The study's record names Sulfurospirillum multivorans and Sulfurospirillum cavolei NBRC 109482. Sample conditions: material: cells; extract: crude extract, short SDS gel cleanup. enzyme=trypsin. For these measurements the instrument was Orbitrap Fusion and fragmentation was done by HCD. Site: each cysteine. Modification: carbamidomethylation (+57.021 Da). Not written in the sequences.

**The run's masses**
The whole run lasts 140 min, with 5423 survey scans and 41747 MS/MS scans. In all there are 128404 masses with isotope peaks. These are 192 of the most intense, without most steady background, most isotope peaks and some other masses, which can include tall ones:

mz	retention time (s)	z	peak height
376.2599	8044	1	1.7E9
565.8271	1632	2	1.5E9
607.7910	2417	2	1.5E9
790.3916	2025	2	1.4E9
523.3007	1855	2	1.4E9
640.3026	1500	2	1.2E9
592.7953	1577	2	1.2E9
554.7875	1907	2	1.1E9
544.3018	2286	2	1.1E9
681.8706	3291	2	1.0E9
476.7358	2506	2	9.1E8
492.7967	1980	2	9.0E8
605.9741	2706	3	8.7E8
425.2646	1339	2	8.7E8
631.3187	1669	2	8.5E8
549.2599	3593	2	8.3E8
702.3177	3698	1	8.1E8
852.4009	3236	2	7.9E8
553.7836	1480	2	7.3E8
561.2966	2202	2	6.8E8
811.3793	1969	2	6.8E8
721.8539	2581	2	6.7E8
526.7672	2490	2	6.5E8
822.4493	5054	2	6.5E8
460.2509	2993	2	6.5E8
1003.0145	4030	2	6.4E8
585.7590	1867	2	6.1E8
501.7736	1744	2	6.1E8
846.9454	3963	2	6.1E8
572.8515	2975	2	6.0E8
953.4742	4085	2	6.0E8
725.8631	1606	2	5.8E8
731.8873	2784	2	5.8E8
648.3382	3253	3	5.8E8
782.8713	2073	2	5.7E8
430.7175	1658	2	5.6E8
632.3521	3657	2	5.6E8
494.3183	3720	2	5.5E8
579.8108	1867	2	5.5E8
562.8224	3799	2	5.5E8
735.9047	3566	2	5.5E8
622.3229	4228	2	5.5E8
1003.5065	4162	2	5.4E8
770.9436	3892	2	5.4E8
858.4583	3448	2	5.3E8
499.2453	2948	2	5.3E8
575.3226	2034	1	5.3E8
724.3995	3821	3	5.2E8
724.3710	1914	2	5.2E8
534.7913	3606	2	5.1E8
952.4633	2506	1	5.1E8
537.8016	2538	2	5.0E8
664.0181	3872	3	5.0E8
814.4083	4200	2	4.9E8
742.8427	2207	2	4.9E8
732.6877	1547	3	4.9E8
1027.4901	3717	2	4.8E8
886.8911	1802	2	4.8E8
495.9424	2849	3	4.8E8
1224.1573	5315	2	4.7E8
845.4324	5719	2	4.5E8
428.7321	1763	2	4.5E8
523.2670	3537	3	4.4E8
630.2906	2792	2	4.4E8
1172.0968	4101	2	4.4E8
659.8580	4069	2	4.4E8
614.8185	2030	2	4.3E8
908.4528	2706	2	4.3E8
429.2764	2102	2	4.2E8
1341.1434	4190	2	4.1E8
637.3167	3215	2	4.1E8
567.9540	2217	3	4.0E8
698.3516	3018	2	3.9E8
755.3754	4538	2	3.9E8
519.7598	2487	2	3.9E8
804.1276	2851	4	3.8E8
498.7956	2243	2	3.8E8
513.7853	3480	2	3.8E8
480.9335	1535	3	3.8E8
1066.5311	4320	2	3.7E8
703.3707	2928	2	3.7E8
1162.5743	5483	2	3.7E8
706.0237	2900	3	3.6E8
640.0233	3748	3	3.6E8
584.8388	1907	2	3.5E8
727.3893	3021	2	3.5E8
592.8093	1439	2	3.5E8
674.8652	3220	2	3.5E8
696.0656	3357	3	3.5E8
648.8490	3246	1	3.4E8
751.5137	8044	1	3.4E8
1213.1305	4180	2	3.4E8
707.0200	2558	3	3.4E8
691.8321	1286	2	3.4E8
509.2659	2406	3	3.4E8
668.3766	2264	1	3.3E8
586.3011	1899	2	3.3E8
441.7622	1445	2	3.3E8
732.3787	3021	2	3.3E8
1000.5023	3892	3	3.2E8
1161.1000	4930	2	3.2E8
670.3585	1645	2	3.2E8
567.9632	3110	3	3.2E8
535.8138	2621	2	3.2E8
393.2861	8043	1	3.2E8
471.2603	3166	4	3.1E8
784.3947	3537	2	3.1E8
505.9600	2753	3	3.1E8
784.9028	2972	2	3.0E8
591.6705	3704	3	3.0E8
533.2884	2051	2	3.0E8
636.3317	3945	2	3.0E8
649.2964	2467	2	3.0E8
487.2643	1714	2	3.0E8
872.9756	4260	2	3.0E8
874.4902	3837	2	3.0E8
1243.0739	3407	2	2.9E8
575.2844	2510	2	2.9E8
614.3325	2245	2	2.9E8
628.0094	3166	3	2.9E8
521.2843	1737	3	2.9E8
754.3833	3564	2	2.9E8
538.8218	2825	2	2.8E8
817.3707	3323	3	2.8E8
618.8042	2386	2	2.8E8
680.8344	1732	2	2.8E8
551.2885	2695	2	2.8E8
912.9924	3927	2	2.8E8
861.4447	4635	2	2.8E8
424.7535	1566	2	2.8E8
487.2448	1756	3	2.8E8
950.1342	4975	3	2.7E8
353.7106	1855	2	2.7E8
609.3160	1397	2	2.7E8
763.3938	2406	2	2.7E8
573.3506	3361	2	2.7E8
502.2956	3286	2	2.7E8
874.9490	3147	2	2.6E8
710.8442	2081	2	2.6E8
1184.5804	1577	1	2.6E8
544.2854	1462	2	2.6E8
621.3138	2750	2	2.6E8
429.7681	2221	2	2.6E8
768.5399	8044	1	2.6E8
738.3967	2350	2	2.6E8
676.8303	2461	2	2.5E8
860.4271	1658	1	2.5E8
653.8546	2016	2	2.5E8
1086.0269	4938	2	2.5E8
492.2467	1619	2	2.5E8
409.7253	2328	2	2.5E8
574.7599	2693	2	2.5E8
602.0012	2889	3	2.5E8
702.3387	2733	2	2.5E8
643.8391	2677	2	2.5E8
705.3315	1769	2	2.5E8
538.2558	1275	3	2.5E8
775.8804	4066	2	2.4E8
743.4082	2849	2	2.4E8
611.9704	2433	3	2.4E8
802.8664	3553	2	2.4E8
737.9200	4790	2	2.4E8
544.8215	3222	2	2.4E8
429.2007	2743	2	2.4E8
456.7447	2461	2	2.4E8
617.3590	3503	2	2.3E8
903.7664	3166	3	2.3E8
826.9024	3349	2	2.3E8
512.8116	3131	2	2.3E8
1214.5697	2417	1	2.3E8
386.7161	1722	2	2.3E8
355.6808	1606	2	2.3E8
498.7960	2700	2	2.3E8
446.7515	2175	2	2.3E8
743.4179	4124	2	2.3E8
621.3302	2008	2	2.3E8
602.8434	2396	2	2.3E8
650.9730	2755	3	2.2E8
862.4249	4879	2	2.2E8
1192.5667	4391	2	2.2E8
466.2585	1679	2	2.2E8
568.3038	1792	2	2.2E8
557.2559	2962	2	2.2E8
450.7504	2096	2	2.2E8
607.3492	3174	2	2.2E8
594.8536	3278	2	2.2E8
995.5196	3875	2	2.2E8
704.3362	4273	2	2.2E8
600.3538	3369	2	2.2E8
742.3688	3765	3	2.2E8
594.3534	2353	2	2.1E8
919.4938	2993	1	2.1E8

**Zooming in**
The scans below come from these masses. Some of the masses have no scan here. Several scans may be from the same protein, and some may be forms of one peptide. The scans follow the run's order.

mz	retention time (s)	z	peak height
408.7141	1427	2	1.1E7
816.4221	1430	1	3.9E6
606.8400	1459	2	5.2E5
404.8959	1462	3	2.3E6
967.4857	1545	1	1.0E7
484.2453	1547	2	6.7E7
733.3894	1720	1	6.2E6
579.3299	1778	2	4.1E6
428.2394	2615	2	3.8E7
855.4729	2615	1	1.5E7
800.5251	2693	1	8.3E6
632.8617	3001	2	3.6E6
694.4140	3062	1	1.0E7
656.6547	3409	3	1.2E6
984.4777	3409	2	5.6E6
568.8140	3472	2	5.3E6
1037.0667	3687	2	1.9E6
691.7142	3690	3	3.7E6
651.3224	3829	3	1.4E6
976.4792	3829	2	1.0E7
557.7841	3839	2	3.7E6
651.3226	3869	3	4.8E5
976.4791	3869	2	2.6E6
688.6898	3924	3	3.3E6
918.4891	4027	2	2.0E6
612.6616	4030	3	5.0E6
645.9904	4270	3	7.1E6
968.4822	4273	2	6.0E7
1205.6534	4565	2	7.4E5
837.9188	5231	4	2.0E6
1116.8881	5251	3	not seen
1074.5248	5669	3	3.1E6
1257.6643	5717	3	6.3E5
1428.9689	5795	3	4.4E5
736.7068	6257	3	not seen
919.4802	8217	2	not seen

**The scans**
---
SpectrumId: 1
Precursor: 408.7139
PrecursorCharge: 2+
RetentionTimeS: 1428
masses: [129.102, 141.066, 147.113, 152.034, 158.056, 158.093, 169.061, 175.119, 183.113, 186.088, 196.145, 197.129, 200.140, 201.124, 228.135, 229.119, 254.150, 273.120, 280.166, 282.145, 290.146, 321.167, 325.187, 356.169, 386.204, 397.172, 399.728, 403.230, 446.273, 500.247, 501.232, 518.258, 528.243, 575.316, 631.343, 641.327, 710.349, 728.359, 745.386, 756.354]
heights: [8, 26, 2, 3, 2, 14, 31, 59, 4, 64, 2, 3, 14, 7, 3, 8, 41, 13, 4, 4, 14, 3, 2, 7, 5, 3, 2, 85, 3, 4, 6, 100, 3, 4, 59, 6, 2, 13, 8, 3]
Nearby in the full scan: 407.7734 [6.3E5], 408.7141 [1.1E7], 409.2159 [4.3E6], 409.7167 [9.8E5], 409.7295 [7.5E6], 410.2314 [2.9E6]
Candidates:
  ANIDLDR: confident, 99%
Assignments: [(158.093, "a2+"), (169.061, "b2-NH3+"), (175.119, "y1+"), (186.088, "b2+"), (200.140, "internal NI-CO"), (201.124, "internal ID-CO"), (228.135, "internal NI"), (229.119, "internal ID"), (273.120, "y2-NH3+"), (282.145, "b3-NH3+"), (290.146, "y2+"), (386.204, "y3-NH3+"), (397.172, "b4-NH3+"), (403.230, "y3+"), (500.247, "y4-H2O+"), (501.232, "y4-NH3+"), (518.258, "y4+"), (631.343, "y5+"), (728.359, "y6-NH3+"), (745.386, "y6+")]

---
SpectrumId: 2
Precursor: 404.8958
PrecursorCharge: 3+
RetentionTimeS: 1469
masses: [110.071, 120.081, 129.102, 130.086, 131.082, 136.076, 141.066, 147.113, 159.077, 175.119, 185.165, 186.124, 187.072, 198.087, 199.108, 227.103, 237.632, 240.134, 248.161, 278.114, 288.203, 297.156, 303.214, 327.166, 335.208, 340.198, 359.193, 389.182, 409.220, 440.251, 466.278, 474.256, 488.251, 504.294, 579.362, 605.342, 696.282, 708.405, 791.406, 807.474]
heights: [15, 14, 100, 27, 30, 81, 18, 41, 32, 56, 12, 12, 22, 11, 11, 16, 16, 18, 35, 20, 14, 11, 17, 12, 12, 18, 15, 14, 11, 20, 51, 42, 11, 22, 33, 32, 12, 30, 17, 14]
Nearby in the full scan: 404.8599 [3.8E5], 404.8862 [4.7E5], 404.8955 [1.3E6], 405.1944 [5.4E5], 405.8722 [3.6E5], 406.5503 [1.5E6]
Candidates:
  KYNVEIYKR: confident, 99%
Assignments: [(136.076, "imm Y"), (175.119, "y1+"), (303.214, "y2+"), (389.182, "b3-NH3+"), (466.278, "y3+"), (488.251, "b4-NH3+"), (579.362, "y4+"), (708.405, "y5+"), (807.474, "y6+")]

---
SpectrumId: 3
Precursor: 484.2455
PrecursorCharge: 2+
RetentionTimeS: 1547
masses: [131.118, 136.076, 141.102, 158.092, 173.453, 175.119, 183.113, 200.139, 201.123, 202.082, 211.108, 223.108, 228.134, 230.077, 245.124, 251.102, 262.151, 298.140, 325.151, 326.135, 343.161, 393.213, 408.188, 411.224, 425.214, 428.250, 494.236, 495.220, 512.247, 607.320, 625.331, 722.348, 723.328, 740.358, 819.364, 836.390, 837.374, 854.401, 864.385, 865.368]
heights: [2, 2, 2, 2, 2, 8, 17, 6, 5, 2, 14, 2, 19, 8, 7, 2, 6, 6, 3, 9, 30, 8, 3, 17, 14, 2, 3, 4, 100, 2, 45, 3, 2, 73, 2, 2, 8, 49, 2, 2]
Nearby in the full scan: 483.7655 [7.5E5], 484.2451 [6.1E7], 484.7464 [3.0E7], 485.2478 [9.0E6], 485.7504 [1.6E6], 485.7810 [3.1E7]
Candidates:
  LNDISYSR: confident, 99%
Assignments: [(136.076, "imm Y"), (158.092, "y1-NH3+"), (175.119, "y1+"), (183.113, "internal IS-H2O"), (200.139, "a2+"), (201.123, "internal IS"), (202.082, "internal ND-CO"), (211.108, "b2-NH3+"), (223.108, "internal SY-CO"), (228.134, "b2+"), (230.077, "internal ND"), (245.124, "y2-NH3+"), (251.102, "internal SY"), (262.151, "y2+"), (325.151, "b3-H2O+"), (326.135, "b3-NH3+"), (343.161, "b3+"), (408.188, "y3-NH3+"), (425.214, "y3+"), (494.236, "y4-H2O+"), (495.220, "y4-NH3+"), (512.247, "y4+"), (607.320, "y5-H2O+"), (625.331, "y5+"), (722.348, "y6-H2O+"), (723.328, "y6-NH3+"), (740.358, "y6+"), (836.390, "y7-H2O+"), (837.374, "y7-NH3+"), (854.401, "y7+")]

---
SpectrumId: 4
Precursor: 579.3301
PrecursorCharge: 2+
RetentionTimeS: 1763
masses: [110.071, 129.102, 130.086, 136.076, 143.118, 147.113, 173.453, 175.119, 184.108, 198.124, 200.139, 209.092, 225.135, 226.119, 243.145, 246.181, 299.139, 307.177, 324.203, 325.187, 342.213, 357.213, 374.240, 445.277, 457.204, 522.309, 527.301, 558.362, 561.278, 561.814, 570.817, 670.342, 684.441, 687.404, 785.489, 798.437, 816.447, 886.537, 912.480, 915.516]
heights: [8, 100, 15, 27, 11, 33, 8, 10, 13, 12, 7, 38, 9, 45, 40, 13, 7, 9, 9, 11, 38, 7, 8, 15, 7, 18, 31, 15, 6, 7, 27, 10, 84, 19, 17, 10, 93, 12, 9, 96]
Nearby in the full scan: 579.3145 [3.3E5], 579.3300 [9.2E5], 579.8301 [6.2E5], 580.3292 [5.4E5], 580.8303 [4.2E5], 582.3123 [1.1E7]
Candidates:
  NKVEELAQVK: confident, 99%
Assignments: [(129.102, "y1-H2O+"), (130.086, "y1-NH3+"), (147.113, "y1+"), (225.135, "b2-H2O+"), (226.119, "b2-NH3+"), (243.145, "b2+"), (246.181, "y2+"), (324.203, "b3-H2O+"), (325.187, "b3-NH3+"), (342.213, "b3+"), (357.213, "y3-NH3+"), (374.240, "y3+"), (445.277, "y4+"), (522.309, "y9++"), (558.362, "y5+"), (570.817, "prec-NH3++"), (687.404, "y6+"), (798.437, "y7-H2O+"), (816.447, "y7+"), (912.480, "b8+"), (915.516, "y8+")]

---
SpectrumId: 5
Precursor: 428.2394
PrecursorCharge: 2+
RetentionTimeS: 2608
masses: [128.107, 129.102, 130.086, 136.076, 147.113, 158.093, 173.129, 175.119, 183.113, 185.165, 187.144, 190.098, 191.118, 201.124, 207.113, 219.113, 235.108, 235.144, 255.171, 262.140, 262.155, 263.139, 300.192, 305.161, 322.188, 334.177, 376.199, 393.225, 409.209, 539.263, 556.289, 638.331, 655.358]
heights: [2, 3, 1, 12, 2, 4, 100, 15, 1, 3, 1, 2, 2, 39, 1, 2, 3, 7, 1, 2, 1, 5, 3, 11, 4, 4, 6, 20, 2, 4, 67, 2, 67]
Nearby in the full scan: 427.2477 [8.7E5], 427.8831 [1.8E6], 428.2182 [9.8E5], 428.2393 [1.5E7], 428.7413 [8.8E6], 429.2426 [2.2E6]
Candidates:
  SLVYAFR: confident, 99%
Assignments: [(136.076, "imm Y"), (158.093, "y1-NH3+"), (173.129, "a2+"), (175.119, "y1+"), (183.113, "b2-H2O+"), (191.118, "internal AF-CO"), (201.124, "b2+"), (207.113, "internal YA-CO"), (219.113, "internal AF"), (235.108, "internal YA"), (235.144, "internal VY-CO"), (263.139, "internal VY"), (300.192, "b3+"), (305.161, "y2-NH3+"), (322.188, "y2+"), (334.177, "internal VYA"), (376.199, "y3-NH3+"), (393.225, "y3+"), (539.263, "y4-NH3+"), (556.289, "y4+"), (638.331, "y5-NH3+"), (655.358, "y5+")]

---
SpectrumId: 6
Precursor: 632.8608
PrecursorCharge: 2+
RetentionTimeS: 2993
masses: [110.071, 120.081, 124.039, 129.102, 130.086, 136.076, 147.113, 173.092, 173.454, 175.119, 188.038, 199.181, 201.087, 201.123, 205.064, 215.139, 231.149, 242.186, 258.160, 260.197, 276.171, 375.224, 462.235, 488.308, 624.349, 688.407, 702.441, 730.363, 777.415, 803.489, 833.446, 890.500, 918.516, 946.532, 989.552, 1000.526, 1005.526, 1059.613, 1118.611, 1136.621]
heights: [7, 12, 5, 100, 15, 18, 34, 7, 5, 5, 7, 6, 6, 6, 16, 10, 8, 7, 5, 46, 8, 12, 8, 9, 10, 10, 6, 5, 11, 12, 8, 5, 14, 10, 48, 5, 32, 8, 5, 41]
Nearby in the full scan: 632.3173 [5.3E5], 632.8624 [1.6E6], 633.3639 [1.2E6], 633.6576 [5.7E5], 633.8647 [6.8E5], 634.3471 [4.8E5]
Candidates:
  KFADTTLLDLK: confident, 99%
Assignments: [(120.081, "imm F"), (129.102, "y1-H2O+"), (130.086, "y1-NH3+"), (147.113, "y1+"), (215.139, "internal TL"), (242.186, "y2-H2O+"), (258.160, "b2-H2O+"), (260.197, "y2+"), (276.171, "b2+"), (375.224, "y3+"), (462.235, "b4+"), (488.308, "y4+"), (624.349, "prec-NH3++"), (702.441, "y6+"), (777.415, "b7+"), (803.489, "y7+"), (890.500, "b8+"), (918.516, "y8+"), (989.552, "y9+"), (1005.526, "b9+"), (1118.611, "b10+"), (1136.621, "y10+")]

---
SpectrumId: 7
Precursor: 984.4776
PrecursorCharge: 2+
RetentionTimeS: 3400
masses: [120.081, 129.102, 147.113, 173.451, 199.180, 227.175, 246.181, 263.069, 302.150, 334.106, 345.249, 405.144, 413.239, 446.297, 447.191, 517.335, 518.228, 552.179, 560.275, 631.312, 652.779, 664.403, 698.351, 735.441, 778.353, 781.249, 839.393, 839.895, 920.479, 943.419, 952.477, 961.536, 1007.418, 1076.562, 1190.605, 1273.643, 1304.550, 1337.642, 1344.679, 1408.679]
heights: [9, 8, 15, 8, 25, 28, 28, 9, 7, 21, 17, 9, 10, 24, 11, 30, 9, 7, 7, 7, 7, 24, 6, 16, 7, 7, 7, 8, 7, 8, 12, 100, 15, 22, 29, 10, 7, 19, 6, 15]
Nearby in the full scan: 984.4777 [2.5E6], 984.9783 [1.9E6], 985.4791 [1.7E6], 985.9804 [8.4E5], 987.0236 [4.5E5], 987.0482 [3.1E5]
Candidates:
  ILADM[Oxidation]AM[Oxidation]NDPEAFATVVK: confident, 99%
Assignments: [(120.081, "imm F"), (129.102, "y1-H2O+"), (147.113, "y1+"), (199.180, "a2+"), (227.175, "b2+"), (246.181, "y2+"), (263.069, "internal DM[Oxidation]"), (334.106, "internal ADM[Oxidation]"), (345.249, "y3+"), (405.144, "internal ADM[Oxidation]A"), (413.239, "b4+"), (446.297, "y4+"), (447.191, "internal LADM[Oxidation]"), (517.335, "y5+"), (560.275, "b5+"), (631.312, "b6+"), (664.403, "y6+"), (735.441, "y7+"), (778.353, "b7+"), (943.419, "b9-CH4SO+"), (952.477, "prec-CH4SO++"), (961.536, "y9+"), (1007.418, "b9+"), (1076.562, "y10+"), (1190.605, "y11+"), (1273.643, "y12-CH4SO+"), (1304.550, "b12+"), (1337.642, "y12+"), (1344.679, "y13-CH4SO+"), (1408.679, "y13+")]

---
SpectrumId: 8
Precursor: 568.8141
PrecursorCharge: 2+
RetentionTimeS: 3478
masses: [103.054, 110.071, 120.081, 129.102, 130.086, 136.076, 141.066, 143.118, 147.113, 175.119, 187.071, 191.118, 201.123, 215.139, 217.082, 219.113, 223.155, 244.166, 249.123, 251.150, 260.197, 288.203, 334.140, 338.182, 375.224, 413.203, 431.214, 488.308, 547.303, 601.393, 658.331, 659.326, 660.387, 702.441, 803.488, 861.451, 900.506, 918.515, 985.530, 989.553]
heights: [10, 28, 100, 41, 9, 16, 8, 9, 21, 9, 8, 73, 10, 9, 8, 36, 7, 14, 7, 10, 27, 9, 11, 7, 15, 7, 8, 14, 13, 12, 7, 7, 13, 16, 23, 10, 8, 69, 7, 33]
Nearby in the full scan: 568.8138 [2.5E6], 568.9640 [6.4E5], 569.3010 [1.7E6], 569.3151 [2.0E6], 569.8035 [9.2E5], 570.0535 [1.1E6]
Compared with scan 6, this peptide measures about 128.09 Da lighter. Recurring here: that scan's y1+, y2+, y3+, y4+, y6+, y7+, y8+ and y9+. Moved by the same mass: scan 6's b4+ to 334.140 (b3+ here).
Candidates:
  FADTTLLDLK: confident, 99%
Assignments: [(120.081, "imm F"), (129.102, "y1-H2O+"), (130.086, "y1-NH3+"), (147.113, "y1+"), (187.071, "internal AD"), (191.118, "a2+"), (215.139, "internal TL"), (217.082, "internal DT"), (219.113, "b2+"), (260.197, "y2+"), (334.140, "b3+"), (375.224, "y3+"), (431.214, "internal DTTL"), (488.308, "y4+"), (601.393, "y5+"), (702.441, "y6+"), (803.488, "y7+"), (900.506, "y8-H2O+"), (918.515, "y8+"), (989.553, "y9+")]

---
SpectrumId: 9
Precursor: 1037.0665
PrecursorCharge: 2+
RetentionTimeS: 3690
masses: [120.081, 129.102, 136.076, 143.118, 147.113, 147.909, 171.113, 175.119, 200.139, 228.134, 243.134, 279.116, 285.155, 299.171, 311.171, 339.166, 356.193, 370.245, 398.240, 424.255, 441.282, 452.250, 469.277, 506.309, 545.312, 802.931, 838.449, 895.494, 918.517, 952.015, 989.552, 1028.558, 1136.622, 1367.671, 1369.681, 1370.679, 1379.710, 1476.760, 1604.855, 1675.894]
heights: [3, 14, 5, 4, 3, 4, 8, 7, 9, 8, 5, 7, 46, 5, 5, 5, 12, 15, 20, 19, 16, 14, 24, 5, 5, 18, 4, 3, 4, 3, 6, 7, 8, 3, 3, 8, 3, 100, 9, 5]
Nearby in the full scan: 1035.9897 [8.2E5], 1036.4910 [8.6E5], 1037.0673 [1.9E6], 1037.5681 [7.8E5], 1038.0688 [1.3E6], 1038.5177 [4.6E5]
Candidates:
  GLNLAKPNEFANAQVFIAR: confident, 99%
Assignments: [(120.081, "imm F"), (143.118, "a2+"), (171.113, "b2+"), (175.119, "y1+"), (200.139, "internal AK"), (228.134, "internal LN"), (285.155, "b3+"), (299.171, "internal NLA"), (370.245, "a4+"), (398.240, "b4+"), (441.282, "a5+"), (452.250, "b5-NH3+"), (469.277, "b5+"), (506.309, "y4+"), (802.931, "y14++"), (838.449, "y15++"), (918.517, "y8+"), (952.015, "y17++"), (989.552, "y9+"), (1028.558, "prec-NH3++"), (1136.622, "y10+"), (1379.710, "y12+"), (1476.760, "y13+"), (1604.855, "y14+"), (1675.894, "y15+")]

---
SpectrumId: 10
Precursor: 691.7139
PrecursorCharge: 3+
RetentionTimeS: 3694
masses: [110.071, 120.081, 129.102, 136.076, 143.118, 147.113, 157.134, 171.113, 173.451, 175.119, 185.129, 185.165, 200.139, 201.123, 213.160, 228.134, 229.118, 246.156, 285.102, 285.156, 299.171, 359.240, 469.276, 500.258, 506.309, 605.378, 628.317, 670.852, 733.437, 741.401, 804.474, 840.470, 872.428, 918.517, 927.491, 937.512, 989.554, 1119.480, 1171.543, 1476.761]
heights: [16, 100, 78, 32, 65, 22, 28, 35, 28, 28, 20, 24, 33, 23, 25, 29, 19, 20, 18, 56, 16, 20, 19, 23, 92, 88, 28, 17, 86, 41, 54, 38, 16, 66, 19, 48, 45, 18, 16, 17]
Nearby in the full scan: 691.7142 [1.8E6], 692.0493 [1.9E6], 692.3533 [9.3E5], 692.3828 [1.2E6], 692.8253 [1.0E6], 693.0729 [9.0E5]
The same neutral mass as scan 9, in a different charge state and at about the same time. Recurring here: scan 9's b2+, b3+, b5+, y1+, y4+, y8+, y9+ and y13+.
Candidates:
  GLNLAKPNEFANAQVFIAR: confident, 99%
Assignments: [(120.081, "imm F"), (143.118, "a2+"), (157.134, "internal LA-CO"), (171.113, "b2+"), (175.119, "y1+"), (185.129, "internal LA"), (200.139, "internal AK"), (228.134, "internal LN"), (246.156, "y2+"), (285.156, "b3+"), (299.171, "internal NLA"), (359.240, "y3+"), (469.276, "b5+"), (506.309, "y4+"), (605.378, "y5+"), (670.852, "b13++"), (733.437, "y6+"), (804.474, "y7+"), (918.517, "y8+"), (937.512, "b9+"), (989.554, "y9+"), (1476.761, "y13+")]

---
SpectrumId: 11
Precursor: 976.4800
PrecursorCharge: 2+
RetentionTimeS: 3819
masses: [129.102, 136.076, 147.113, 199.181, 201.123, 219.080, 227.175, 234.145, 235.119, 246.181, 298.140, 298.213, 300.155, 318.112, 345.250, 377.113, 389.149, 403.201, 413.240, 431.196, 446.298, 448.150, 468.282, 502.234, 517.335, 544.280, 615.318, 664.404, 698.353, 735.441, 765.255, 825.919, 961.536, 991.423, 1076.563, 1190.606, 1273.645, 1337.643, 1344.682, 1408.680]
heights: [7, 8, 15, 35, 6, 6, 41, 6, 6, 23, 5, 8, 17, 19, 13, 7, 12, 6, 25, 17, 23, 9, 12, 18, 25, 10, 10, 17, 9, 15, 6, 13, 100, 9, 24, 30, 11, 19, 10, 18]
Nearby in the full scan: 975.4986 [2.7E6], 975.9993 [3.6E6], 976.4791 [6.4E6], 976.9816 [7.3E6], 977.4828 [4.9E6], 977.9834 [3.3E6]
Relative to scan 7, this peptide measures about 16.00 Da lighter. The peaks in common include that scan's y5+, y6+, y7+, y9+, y10+, y11+, y12+ and y13+. Moved by the same mass: that scan's b5+ to 544.280, b6+ to 615.318, b9+ to 991.423.
Candidates:
  ILADMAM[Oxidation]NDPEAFATVVK: confident, 99%
Assignments: [(129.102, "y1-H2O+"), (147.113, "y1+"), (199.181, "a2+"), (201.123, "internal TV"), (219.080, "internal AM[Oxidation]"), (227.175, "b2+"), (246.181, "y2+"), (298.140, "internal PEA"), (298.213, "b3+"), (300.155, "internal LAD"), (318.112, "internal ADM"), (345.250, "y3+"), (377.113, "internal M[Oxidation]ND"), (389.149, "internal ADMA"), (413.240, "b4+"), (431.196, "internal LADM"), (446.298, "y4+"), (448.150, "internal AM[Oxidation]ND"), (517.335, "y5+"), (544.280, "b5+"), (615.318, "b6+"), (664.404, "y6+"), (698.353, "b7-CH4SO+"), (735.441, "y7+"), (961.536, "y9+"), (991.423, "b9+"), (1076.563, "y10+"), (1190.606, "y11+"), (1273.645, "y12-CH4SO+"), (1337.643, "y12+"), (1344.682, "y13-CH4SO+"), (1408.680, "y13+")]

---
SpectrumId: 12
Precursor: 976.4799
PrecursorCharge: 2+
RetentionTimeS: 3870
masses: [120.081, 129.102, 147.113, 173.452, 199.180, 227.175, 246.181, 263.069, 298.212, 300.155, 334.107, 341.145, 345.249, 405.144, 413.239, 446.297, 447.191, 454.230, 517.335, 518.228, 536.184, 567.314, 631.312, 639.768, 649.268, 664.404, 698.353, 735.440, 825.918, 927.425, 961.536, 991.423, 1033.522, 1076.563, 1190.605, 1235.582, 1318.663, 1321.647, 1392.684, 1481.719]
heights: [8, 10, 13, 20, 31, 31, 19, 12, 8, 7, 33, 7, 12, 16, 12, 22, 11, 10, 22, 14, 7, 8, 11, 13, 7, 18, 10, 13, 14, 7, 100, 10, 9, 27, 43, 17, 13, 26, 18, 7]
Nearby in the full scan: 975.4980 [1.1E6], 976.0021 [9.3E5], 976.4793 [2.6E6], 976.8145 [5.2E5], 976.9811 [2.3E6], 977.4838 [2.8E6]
The same precursor as scan 11. A modification may sit on another residue here, which would move the fragments between the two sites. Shared peaks include scan 11's y3+, y4+, y5+, y6+, y7+, y9+, y10+ and y11+.
Candidates:
  ILADM[Oxidation]AMNDPEAFATVVK: confident, 99%
Assignments: [(120.081, "imm F"), (129.102, "y1-H2O+"), (147.113, "y1+"), (199.180, "a2+"), (227.175, "b2+"), (246.181, "y2+"), (263.069, "internal DM[Oxidation]"), (298.212, "b3+"), (300.155, "internal LAD"), (334.107, "internal ADM[Oxidation]"), (345.249, "y3+"), (405.144, "internal ADM[Oxidation]A"), (413.239, "b4+"), (446.297, "y4+"), (447.191, "internal LADM[Oxidation]"), (517.335, "y5+"), (567.314, "b6-CH4SO+"), (631.312, "b6+"), (664.404, "y6+"), (698.353, "b7-CH4SO+"), (735.440, "y7+"), (927.425, "b9-CH4SO+"), (961.536, "y9+"), (991.423, "b9+"), (1076.563, "y10+"), (1190.605, "y11+"), (1321.647, "y12+"), (1392.684, "y13+")]

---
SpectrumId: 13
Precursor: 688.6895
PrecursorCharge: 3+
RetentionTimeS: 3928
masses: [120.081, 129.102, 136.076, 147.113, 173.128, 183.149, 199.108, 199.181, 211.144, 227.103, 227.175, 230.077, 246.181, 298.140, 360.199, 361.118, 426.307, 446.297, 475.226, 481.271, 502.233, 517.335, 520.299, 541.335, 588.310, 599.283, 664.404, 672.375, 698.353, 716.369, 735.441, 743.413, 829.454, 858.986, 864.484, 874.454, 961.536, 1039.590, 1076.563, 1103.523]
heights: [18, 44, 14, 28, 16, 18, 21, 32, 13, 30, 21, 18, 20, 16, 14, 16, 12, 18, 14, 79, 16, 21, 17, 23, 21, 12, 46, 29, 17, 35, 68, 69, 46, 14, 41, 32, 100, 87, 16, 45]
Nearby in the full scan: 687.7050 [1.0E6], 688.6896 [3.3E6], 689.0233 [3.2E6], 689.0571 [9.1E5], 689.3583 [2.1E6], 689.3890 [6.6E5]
Compared with scan 7, the neutral mass is about 96.11 Da heavier. Recurring here: that scan's y1+, y2+, y4+, y5+, y6+, y7+, y9+ and y10+. Moved by the same mass: scan 7's b7+ to 874.454 (b8+ here), b9+ to 1103.523 (b10+ here).
Candidates:
  KILADMAMNDPEAFATVVK: confident, 99%
Assignments: [(120.081, "imm F"), (129.102, "y1-H2O+"), (147.113, "y1+"), (173.128, "y3++"), (199.108, "internal PE-CO"), (227.103, "internal PE"), (230.077, "internal ND"), (246.181, "y2+"), (298.140, "internal PEA"), (361.118, "internal MND"), (426.307, "b4+"), (446.297, "y4+"), (481.271, "y9++"), (517.335, "y5+"), (541.335, "b5+"), (664.404, "y6+"), (672.375, "b6+"), (735.441, "y7+"), (743.413, "b7+"), (864.484, "y8+"), (874.454, "b8+"), (961.536, "y9+"), (1076.563, "y10+"), (1103.523, "b10+")]
Apparently also in the isolation window: IIAATIENAQPILQIDNAR (3+, m/z 688.72): b2+ 227.175, y3+ 360.199, y4+ 475.226, y5+ 588.310, y6+ 716.369, y7+ 829.454, y9+ 1039.590

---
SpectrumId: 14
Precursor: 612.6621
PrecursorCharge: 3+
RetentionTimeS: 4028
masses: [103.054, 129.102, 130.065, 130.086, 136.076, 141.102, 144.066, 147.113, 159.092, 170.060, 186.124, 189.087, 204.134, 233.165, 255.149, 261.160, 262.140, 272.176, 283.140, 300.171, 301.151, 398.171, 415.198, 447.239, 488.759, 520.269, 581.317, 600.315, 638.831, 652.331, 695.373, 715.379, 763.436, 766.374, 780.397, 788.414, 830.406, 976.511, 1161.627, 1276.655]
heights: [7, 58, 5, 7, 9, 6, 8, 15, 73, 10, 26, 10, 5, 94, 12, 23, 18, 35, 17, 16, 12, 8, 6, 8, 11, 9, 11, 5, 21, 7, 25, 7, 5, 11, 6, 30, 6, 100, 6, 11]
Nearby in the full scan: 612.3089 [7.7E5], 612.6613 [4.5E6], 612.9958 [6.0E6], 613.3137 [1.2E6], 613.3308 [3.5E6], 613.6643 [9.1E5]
Candidates:
  FLWLDGKPLNYNIDK: confident, 99%
Assignments: [(129.102, "y1-H2O+"), (130.086, "y1-NH3+"), (136.076, "imm Y"), (147.113, "y1+"), (159.092, "imm W"), (186.124, "internal GK"), (233.165, "a2+"), (261.160, "b2+"), (262.140, "y2+"), (272.176, "internal LW-CO"), (300.171, "internal LW"), (301.151, "internal DGK"), (415.198, "internal WLD"), (447.239, "b3+"), (488.759, "y8++"), (581.317, "y10++"), (638.831, "y11++"), (652.331, "y5+"), (695.373, "y12++"), (715.379, "internal PLNYNI"), (766.374, "y6+"), (788.414, "y13++"), (976.511, "y8+"), (1161.627, "y10+"), (1276.655, "y11+")]

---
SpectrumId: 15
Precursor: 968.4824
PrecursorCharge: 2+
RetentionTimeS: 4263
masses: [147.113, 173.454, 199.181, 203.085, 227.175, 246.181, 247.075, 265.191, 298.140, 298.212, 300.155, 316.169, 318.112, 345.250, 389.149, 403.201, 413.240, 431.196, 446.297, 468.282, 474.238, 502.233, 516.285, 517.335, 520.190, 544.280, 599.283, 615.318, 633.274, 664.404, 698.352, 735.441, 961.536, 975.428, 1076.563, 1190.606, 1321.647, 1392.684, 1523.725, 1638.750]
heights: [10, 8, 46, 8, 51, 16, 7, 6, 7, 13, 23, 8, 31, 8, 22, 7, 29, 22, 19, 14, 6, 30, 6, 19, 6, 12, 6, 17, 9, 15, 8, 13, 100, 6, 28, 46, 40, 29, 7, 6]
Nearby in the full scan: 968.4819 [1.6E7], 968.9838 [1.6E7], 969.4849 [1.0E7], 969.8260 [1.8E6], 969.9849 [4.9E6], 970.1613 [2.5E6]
Compared with scan 12, this peptide measures about 16.00 Da lighter. Shared peaks include scan 12's y5+, y6+, y7+, y9+, y10+, y11+, y12+ and y13+. Shifted by that mass: scan 12's b6+ to 615.318, b9+ to 975.428.
Candidates:
  ILADMAMNDPEAFATVVK: confident, 99%
Assignments: [(147.113, "y1+"), (199.181, "a2+"), (203.085, "internal MA"), (227.175, "b2+"), (246.181, "y2+"), (247.075, "internal DM"), (298.140, "internal PEA"), (298.212, "b3+"), (300.155, "internal LAD"), (318.112, "internal ADM"), (345.250, "y3+"), (389.149, "internal ADMA"), (413.240, "b4+"), (431.196, "internal LADM"), (446.297, "y4+"), (516.285, "a5+"), (517.335, "y5+"), (544.280, "b5+"), (615.318, "b6+"), (664.404, "y6+"), (735.441, "y7+"), (961.536, "y9+"), (975.428, "b9+"), (1076.563, "y10+"), (1190.606, "y11+"), (1321.647, "y12+"), (1392.684, "y13+"), (1523.725, "y14+"), (1638.750, "y15+")]

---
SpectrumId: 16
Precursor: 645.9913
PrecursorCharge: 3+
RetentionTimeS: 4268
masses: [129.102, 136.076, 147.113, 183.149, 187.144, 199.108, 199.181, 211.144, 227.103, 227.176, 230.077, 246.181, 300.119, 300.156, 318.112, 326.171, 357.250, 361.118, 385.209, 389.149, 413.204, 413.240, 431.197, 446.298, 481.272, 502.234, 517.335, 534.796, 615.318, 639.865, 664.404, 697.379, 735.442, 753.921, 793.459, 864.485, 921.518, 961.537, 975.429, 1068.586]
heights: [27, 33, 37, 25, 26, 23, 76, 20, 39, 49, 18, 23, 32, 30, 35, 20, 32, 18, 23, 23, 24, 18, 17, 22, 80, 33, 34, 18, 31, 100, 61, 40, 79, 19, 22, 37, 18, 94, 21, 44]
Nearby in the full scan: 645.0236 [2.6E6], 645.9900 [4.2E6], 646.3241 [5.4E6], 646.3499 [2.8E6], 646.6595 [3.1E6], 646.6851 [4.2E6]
Same neutral mass as scan 15, in a different charge state and at about the same time. The peaks in common include scan 15's b9+, y1+, y2+, y4+, y5+, y6+, y7+ and y9+.
Candidates:
  ILADMAMNDPEAFATVVK: confident, 99%
Assignments: [(129.102, "y1-H2O+"), (147.113, "y1+"), (199.108, "internal PE-CO"), (199.181, "a2+"), (227.103, "internal PE"), (227.176, "b2+"), (230.077, "internal ND"), (246.181, "y2+"), (300.156, "internal LAD"), (318.112, "internal ADM"), (361.118, "internal MND"), (389.149, "internal ADMA"), (413.240, "b4+"), (431.197, "internal LADM"), (446.298, "y4+"), (481.272, "y9++"), (517.335, "y5+"), (615.318, "b6+"), (664.404, "y6+"), (735.442, "y7+"), (864.485, "y8+"), (961.537, "y9+"), (975.429, "b9+")]

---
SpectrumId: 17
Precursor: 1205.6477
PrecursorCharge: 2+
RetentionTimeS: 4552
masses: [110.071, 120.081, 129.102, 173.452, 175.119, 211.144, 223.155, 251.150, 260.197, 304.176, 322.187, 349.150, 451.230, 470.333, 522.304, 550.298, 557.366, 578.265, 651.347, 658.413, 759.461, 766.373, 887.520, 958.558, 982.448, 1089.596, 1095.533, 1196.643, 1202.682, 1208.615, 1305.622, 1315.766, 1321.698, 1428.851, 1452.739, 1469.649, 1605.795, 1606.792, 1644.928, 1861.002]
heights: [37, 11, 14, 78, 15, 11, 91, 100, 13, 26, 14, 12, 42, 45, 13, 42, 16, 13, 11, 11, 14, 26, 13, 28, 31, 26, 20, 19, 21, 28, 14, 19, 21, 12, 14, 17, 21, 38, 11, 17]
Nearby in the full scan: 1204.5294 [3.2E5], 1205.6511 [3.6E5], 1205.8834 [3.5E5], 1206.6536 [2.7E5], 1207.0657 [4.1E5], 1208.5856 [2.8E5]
Candidates:
  HIAEVTDTDILLMAQTTSPLIK: confident, 99%
Assignments: [(110.071, "imm H"), (129.102, "y1-H2O+"), (211.144, "internal PL"), (223.155, "a2+"), (251.150, "b2+"), (260.197, "y2+"), (304.176, "b3-H2O+"), (322.187, "b3+"), (451.230, "b4+"), (470.333, "y4+"), (522.304, "a5+"), (550.298, "b5+"), (557.366, "y5+"), (651.347, "b6+"), (658.413, "y6+"), (759.461, "y7+"), (766.373, "b7+"), (887.520, "y8+"), (958.558, "y9+"), (982.448, "b9+"), (1089.596, "y10+"), (1095.533, "b10+"), (1196.643, "prec-H2O++"), (1202.682, "y11+"), (1208.615, "b11+"), (1315.766, "y12+"), (1321.698, "b12+"), (1428.851, "y13+"), (1452.739, "b13+"), (1644.928, "y15+"), (1861.002, "y17+")]

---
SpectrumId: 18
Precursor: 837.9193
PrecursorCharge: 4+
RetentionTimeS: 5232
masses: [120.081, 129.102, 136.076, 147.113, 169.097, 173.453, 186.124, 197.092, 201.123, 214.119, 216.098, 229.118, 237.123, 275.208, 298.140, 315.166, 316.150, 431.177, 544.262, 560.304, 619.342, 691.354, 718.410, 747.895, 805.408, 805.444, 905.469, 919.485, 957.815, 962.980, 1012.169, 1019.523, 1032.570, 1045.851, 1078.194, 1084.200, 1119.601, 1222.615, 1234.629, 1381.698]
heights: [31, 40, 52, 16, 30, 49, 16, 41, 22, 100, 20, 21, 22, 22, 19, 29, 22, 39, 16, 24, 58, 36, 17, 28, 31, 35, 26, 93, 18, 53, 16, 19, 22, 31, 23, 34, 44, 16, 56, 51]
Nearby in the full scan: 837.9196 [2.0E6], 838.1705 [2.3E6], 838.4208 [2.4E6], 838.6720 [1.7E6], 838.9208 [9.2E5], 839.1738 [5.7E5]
Candidates:
  VNTYENAIKDYIDSLDIFDSINSVSQEKK: confident, 99%
Assignments: [(120.081, "imm F"), (129.102, "y1-H2O+"), (136.076, "imm Y"), (147.113, "y1+"), (186.124, "a2+"), (197.092, "b2-NH3+"), (201.123, "internal SL"), (214.119, "b2+"), (216.098, "internal NT"), (229.118, "internal ID"), (275.208, "y2+"), (298.140, "b3-NH3+"), (315.166, "b3+"), (316.150, "internal IDS"), (431.177, "internal DSLD"), (560.304, "y10++"), (619.342, "y5+"), (691.354, "y12++"), (718.410, "y6+"), (747.895, "y13++"), (805.408, "y14++"), (805.444, "y7+"), (905.469, "y16++"), (919.485, "y8+"), (957.815, "y25+++"), (962.980, "y17++"), (1012.169, "y26+++"), (1019.523, "y18++"), (1032.570, "y9+"), (1045.851, "y27+++"), (1119.601, "y10+"), (1222.615, "y21++"), (1234.629, "y11+"), (1381.698, "y12+")]

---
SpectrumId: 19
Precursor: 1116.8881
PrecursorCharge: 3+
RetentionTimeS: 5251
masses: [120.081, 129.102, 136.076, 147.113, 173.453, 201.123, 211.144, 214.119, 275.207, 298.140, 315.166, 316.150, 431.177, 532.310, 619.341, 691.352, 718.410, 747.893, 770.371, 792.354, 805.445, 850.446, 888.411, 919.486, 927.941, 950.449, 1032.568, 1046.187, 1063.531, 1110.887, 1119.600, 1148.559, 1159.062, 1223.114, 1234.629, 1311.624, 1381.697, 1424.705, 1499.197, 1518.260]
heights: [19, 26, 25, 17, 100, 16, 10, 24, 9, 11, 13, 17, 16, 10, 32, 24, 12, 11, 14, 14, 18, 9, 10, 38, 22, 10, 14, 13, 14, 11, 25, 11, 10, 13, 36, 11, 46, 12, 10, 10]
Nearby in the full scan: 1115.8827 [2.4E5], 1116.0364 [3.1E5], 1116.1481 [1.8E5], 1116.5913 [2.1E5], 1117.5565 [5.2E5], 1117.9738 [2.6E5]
The same neutral mass as scan 18, in a different charge state and at about the same time. Recurring here: that scan's y7+, y8+, y9+, y10+, y11+, y12+, y12++ and y13++.
Candidates:
  VNTYENAIKDYIDSLDIFDSINSVSQEKK: confident, 99%
Assignments: [(120.081, "imm F"), (129.102, "y1-H2O+"), (136.076, "imm Y"), (147.113, "y1+"), (201.123, "internal SL"), (214.119, "b2+"), (275.207, "y2+"), (298.140, "b3-NH3+"), (315.166, "b3+"), (316.150, "internal IDS"), (431.177, "internal DSLD"), (532.310, "y4+"), (619.341, "y5+"), (691.352, "y12++"), (718.410, "y6+"), (747.893, "y13++"), (770.371, "b13++"), (792.354, "b7+"), (805.445, "y7+"), (888.411, "b8-NH3+"), (919.486, "y8+"), (927.941, "b16++"), (1032.568, "y9+"), (1110.887, "prec-H2O+++"), (1119.600, "y10+"), (1148.559, "b10+"), (1234.629, "y11+"), (1311.624, "b11+"), (1381.697, "y12+"), (1424.705, "b12+")]

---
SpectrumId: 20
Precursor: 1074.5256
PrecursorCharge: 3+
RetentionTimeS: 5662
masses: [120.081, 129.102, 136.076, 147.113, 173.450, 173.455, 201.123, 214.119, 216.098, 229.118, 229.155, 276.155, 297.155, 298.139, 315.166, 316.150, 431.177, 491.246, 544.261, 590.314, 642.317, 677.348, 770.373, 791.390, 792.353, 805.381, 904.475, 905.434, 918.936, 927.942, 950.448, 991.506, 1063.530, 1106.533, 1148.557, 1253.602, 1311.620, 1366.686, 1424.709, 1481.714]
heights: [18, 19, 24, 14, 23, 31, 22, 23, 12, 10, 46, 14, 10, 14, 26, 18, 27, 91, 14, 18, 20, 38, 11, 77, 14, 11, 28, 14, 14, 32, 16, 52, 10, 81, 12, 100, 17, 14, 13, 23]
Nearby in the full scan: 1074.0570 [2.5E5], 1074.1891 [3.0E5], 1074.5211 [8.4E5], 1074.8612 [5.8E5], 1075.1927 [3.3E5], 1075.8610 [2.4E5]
Candidates:
  VNTYENAIKDYIDSLDIFDSINSVSQEK with an M+1 precursor: confident, 99%
Assignments: [(120.081, "imm F"), (129.102, "y1-H2O+"), (136.076, "imm Y"), (147.113, "y1+"), (201.123, "internal SL"), (214.119, "b2+"), (216.098, "internal NT"), (229.118, "internal ID"), (276.155, "y2+"), (297.155, "b3-H2O+"), (298.139, "b3-NH3+"), (315.166, "b3+"), (316.150, "internal IDS"), (431.177, "internal DSLD"), (491.246, "y4+"), (590.314, "y5+"), (677.348, "y6+"), (770.373, "b13++"), (791.390, "y7+"), (792.353, "b7+"), (904.475, "y8+"), (905.434, "b8+"), (918.936, "b16-H2O++"), (927.942, "b16++"), (991.506, "y9+"), (1106.533, "y10+"), (1148.557, "b10+"), (1253.602, "y11+"), (1311.620, "b11+"), (1366.686, "y12+"), (1424.709, "b12+"), (1481.714, "y13+")]

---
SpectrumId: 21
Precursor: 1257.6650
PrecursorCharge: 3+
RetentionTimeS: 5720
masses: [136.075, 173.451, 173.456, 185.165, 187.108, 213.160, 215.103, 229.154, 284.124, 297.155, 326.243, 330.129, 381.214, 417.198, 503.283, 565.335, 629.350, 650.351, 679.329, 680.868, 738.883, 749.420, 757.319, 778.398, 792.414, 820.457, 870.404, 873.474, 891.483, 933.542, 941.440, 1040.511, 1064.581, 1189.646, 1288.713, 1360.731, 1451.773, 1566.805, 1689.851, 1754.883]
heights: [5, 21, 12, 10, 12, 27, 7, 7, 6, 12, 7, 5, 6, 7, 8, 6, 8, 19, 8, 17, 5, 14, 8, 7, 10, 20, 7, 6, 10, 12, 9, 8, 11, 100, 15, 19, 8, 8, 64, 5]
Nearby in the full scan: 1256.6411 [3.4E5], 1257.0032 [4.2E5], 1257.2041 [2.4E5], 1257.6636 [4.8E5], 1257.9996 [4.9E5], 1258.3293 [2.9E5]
Candidates: no peptide assigned

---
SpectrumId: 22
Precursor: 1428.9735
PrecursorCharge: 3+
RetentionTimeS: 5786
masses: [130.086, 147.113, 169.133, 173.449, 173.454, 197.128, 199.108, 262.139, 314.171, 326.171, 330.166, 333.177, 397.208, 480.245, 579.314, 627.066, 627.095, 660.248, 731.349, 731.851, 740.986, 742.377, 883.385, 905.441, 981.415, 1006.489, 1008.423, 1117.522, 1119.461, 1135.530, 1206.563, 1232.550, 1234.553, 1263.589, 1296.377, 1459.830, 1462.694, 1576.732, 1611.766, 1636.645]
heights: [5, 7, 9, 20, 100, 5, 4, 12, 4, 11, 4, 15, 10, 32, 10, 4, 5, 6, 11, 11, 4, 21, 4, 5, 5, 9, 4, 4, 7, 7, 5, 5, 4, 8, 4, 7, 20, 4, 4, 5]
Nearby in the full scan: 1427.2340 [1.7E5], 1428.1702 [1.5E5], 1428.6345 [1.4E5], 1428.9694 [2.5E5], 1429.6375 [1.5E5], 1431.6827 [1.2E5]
Candidates: unidentified

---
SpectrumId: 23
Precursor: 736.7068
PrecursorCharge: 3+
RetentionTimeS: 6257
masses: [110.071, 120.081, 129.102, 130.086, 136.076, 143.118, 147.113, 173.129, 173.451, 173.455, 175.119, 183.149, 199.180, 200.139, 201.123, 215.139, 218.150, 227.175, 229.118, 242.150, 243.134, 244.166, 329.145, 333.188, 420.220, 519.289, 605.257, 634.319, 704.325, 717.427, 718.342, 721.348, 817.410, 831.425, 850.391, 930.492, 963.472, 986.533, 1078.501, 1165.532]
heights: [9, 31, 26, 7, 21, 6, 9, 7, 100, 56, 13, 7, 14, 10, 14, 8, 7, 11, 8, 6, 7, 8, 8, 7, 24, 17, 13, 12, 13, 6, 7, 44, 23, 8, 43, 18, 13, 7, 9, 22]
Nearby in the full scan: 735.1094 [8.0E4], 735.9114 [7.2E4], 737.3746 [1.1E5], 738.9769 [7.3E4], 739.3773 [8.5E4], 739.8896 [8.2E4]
Candidates:
  VGGDEFVILLSDLESDVSSAR: confident, 99%
Assignments: [(120.081, "imm F"), (129.102, "a2+"), (173.129, "internal LS-CO"), (175.119, "y1+"), (199.180, "internal IL-CO"), (201.123, "internal LS"), (215.139, "internal LE-CO"), (227.175, "internal IL"), (229.118, "internal DL"), (243.134, "internal LE"), (329.145, "b4+"), (333.188, "y3+"), (420.220, "y4+"), (519.289, "y5+"), (605.257, "b6+"), (634.319, "y6+"), (704.325, "b7+"), (721.348, "y7+"), (817.410, "b8+"), (850.391, "y8+"), (930.492, "b9+"), (963.472, "y9+"), (1078.501, "y10+"), (1165.532, "y11+")]

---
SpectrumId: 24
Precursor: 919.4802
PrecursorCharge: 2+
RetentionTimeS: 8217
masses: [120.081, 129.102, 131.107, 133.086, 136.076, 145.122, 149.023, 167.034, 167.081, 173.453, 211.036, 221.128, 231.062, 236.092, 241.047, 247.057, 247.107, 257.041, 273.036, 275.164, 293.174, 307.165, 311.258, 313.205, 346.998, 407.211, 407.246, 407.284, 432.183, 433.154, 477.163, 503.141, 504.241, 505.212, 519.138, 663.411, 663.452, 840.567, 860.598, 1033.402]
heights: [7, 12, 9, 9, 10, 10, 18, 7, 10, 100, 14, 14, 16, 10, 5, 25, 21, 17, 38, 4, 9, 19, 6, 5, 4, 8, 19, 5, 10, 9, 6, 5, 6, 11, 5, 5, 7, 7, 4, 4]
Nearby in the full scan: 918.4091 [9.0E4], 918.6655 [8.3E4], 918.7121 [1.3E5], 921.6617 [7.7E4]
Candidates: none found

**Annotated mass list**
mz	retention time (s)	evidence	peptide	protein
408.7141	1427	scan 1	ANIDLDR	rplT
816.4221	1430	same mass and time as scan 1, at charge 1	ANIDLDR	rplT
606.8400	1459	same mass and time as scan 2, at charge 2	KYNVEIYKR	Acylneuraminate cytidylyltransferase (A0AA86AQE1)
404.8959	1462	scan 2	KYNVEIYKR	Acylneuraminate cytidylyltransferase (A0AA86AQE1)
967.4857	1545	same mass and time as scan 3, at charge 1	LNDISYSR	rplT
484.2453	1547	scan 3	LNDISYSR	rplT
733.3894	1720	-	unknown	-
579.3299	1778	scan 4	NKVEELAQVK	Protease IV (A0AA86DYR0)
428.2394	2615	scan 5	SLVYAFR	rplT
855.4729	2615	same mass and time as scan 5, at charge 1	SLVYAFR	rplT
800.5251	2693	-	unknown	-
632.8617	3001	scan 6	KFADTTLLDLK	Acylneuraminate cytidylyltransferase (A0AA86AQE1)
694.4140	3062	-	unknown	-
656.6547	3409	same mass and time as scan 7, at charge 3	ILADM[Oxidation]AM[Oxidation]NDPEAFATVVK	rplT
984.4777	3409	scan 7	ILADM[Oxidation]AM[Oxidation]NDPEAFATVVK	rplT
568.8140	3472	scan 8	FADTTLLDLK	Acylneuraminate cytidylyltransferase (A0AA86AQE1)
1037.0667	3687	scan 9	GLNLAKPNEFANAQVFIAR	Protease IV (A0AA86DYR0)
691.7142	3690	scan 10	GLNLAKPNEFANAQVFIAR	Protease IV (A0AA86DYR0)
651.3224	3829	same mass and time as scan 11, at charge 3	ILADMAM[Oxidation]NDPEAFATVVK	rplT
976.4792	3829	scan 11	ILADMAM[Oxidation]NDPEAFATVVK	rplT
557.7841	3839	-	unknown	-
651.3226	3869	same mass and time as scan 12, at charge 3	ILADM[Oxidation]AMNDPEAFATVVK	rplT
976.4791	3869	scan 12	ILADM[Oxidation]AMNDPEAFATVVK	rplT
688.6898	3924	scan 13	KILADMAMNDPEAFATVVK	rplT
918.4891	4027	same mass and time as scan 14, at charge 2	FLWLDGKPLNYNIDK	Acylneuraminate cytidylyltransferase (A0AA86AQE1)
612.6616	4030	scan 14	FLWLDGKPLNYNIDK	Acylneuraminate cytidylyltransferase (A0AA86AQE1)
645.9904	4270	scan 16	ILADMAMNDPEAFATVVK	rplT
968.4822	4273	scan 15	ILADMAMNDPEAFATVVK	rplT
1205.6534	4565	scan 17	HIAEVTDTDILLMAQTTSPLIK	Acylneuraminate cytidylyltransferase (A0AA86AQE1)
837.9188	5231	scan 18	VNTYENAIKDYIDSLDIFDSINSVSQEKK	Acylneuraminate cytidylyltransferase (A0AA86AQE1)
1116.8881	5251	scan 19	VNTYENAIKDYIDSLDIFDSINSVSQEKK	Acylneuraminate cytidylyltransferase (A0AA86AQE1)
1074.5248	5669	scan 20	VNTYENAIKDYIDSLDIFDSINSVSQEK with an M+1 precursor	Acylneuraminate cytidylyltransferase (A0AA86AQE1)
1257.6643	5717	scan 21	unknown	-
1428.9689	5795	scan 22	unknown	-
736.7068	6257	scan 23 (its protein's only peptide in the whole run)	VGGDEFVILLSDLESDVSSAR	Diguanylate cyclase (A0AA86AMA5) (rests on one peptide)
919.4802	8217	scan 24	unknown	-

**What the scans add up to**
- Scans 1, 3, 5, 7, 11, 12, 13, 15 and 16: 5 peptides of Large ribosomal subunit protein bL20 (rplT, A0AA86AIR4). These scans cover residues 42-48, 71-78 and 86-111 of its 117 residues.
- Scans 2, 6, 8, 14, 17, 18, 19 and 20: 7 peptides of Acylneuraminate cytidylyltransferase (SMUL_2554, A0AA86AQE1). These scans cover residues 26-36, 64-72 and 89-154 of its 230 residues.
- Scans 4, 9 and 10: 2 peptides of Protease IV (SMUL_0373, A0AA86DYR0). These scans cover residues 207-225 and 244-253 of its 286 residues.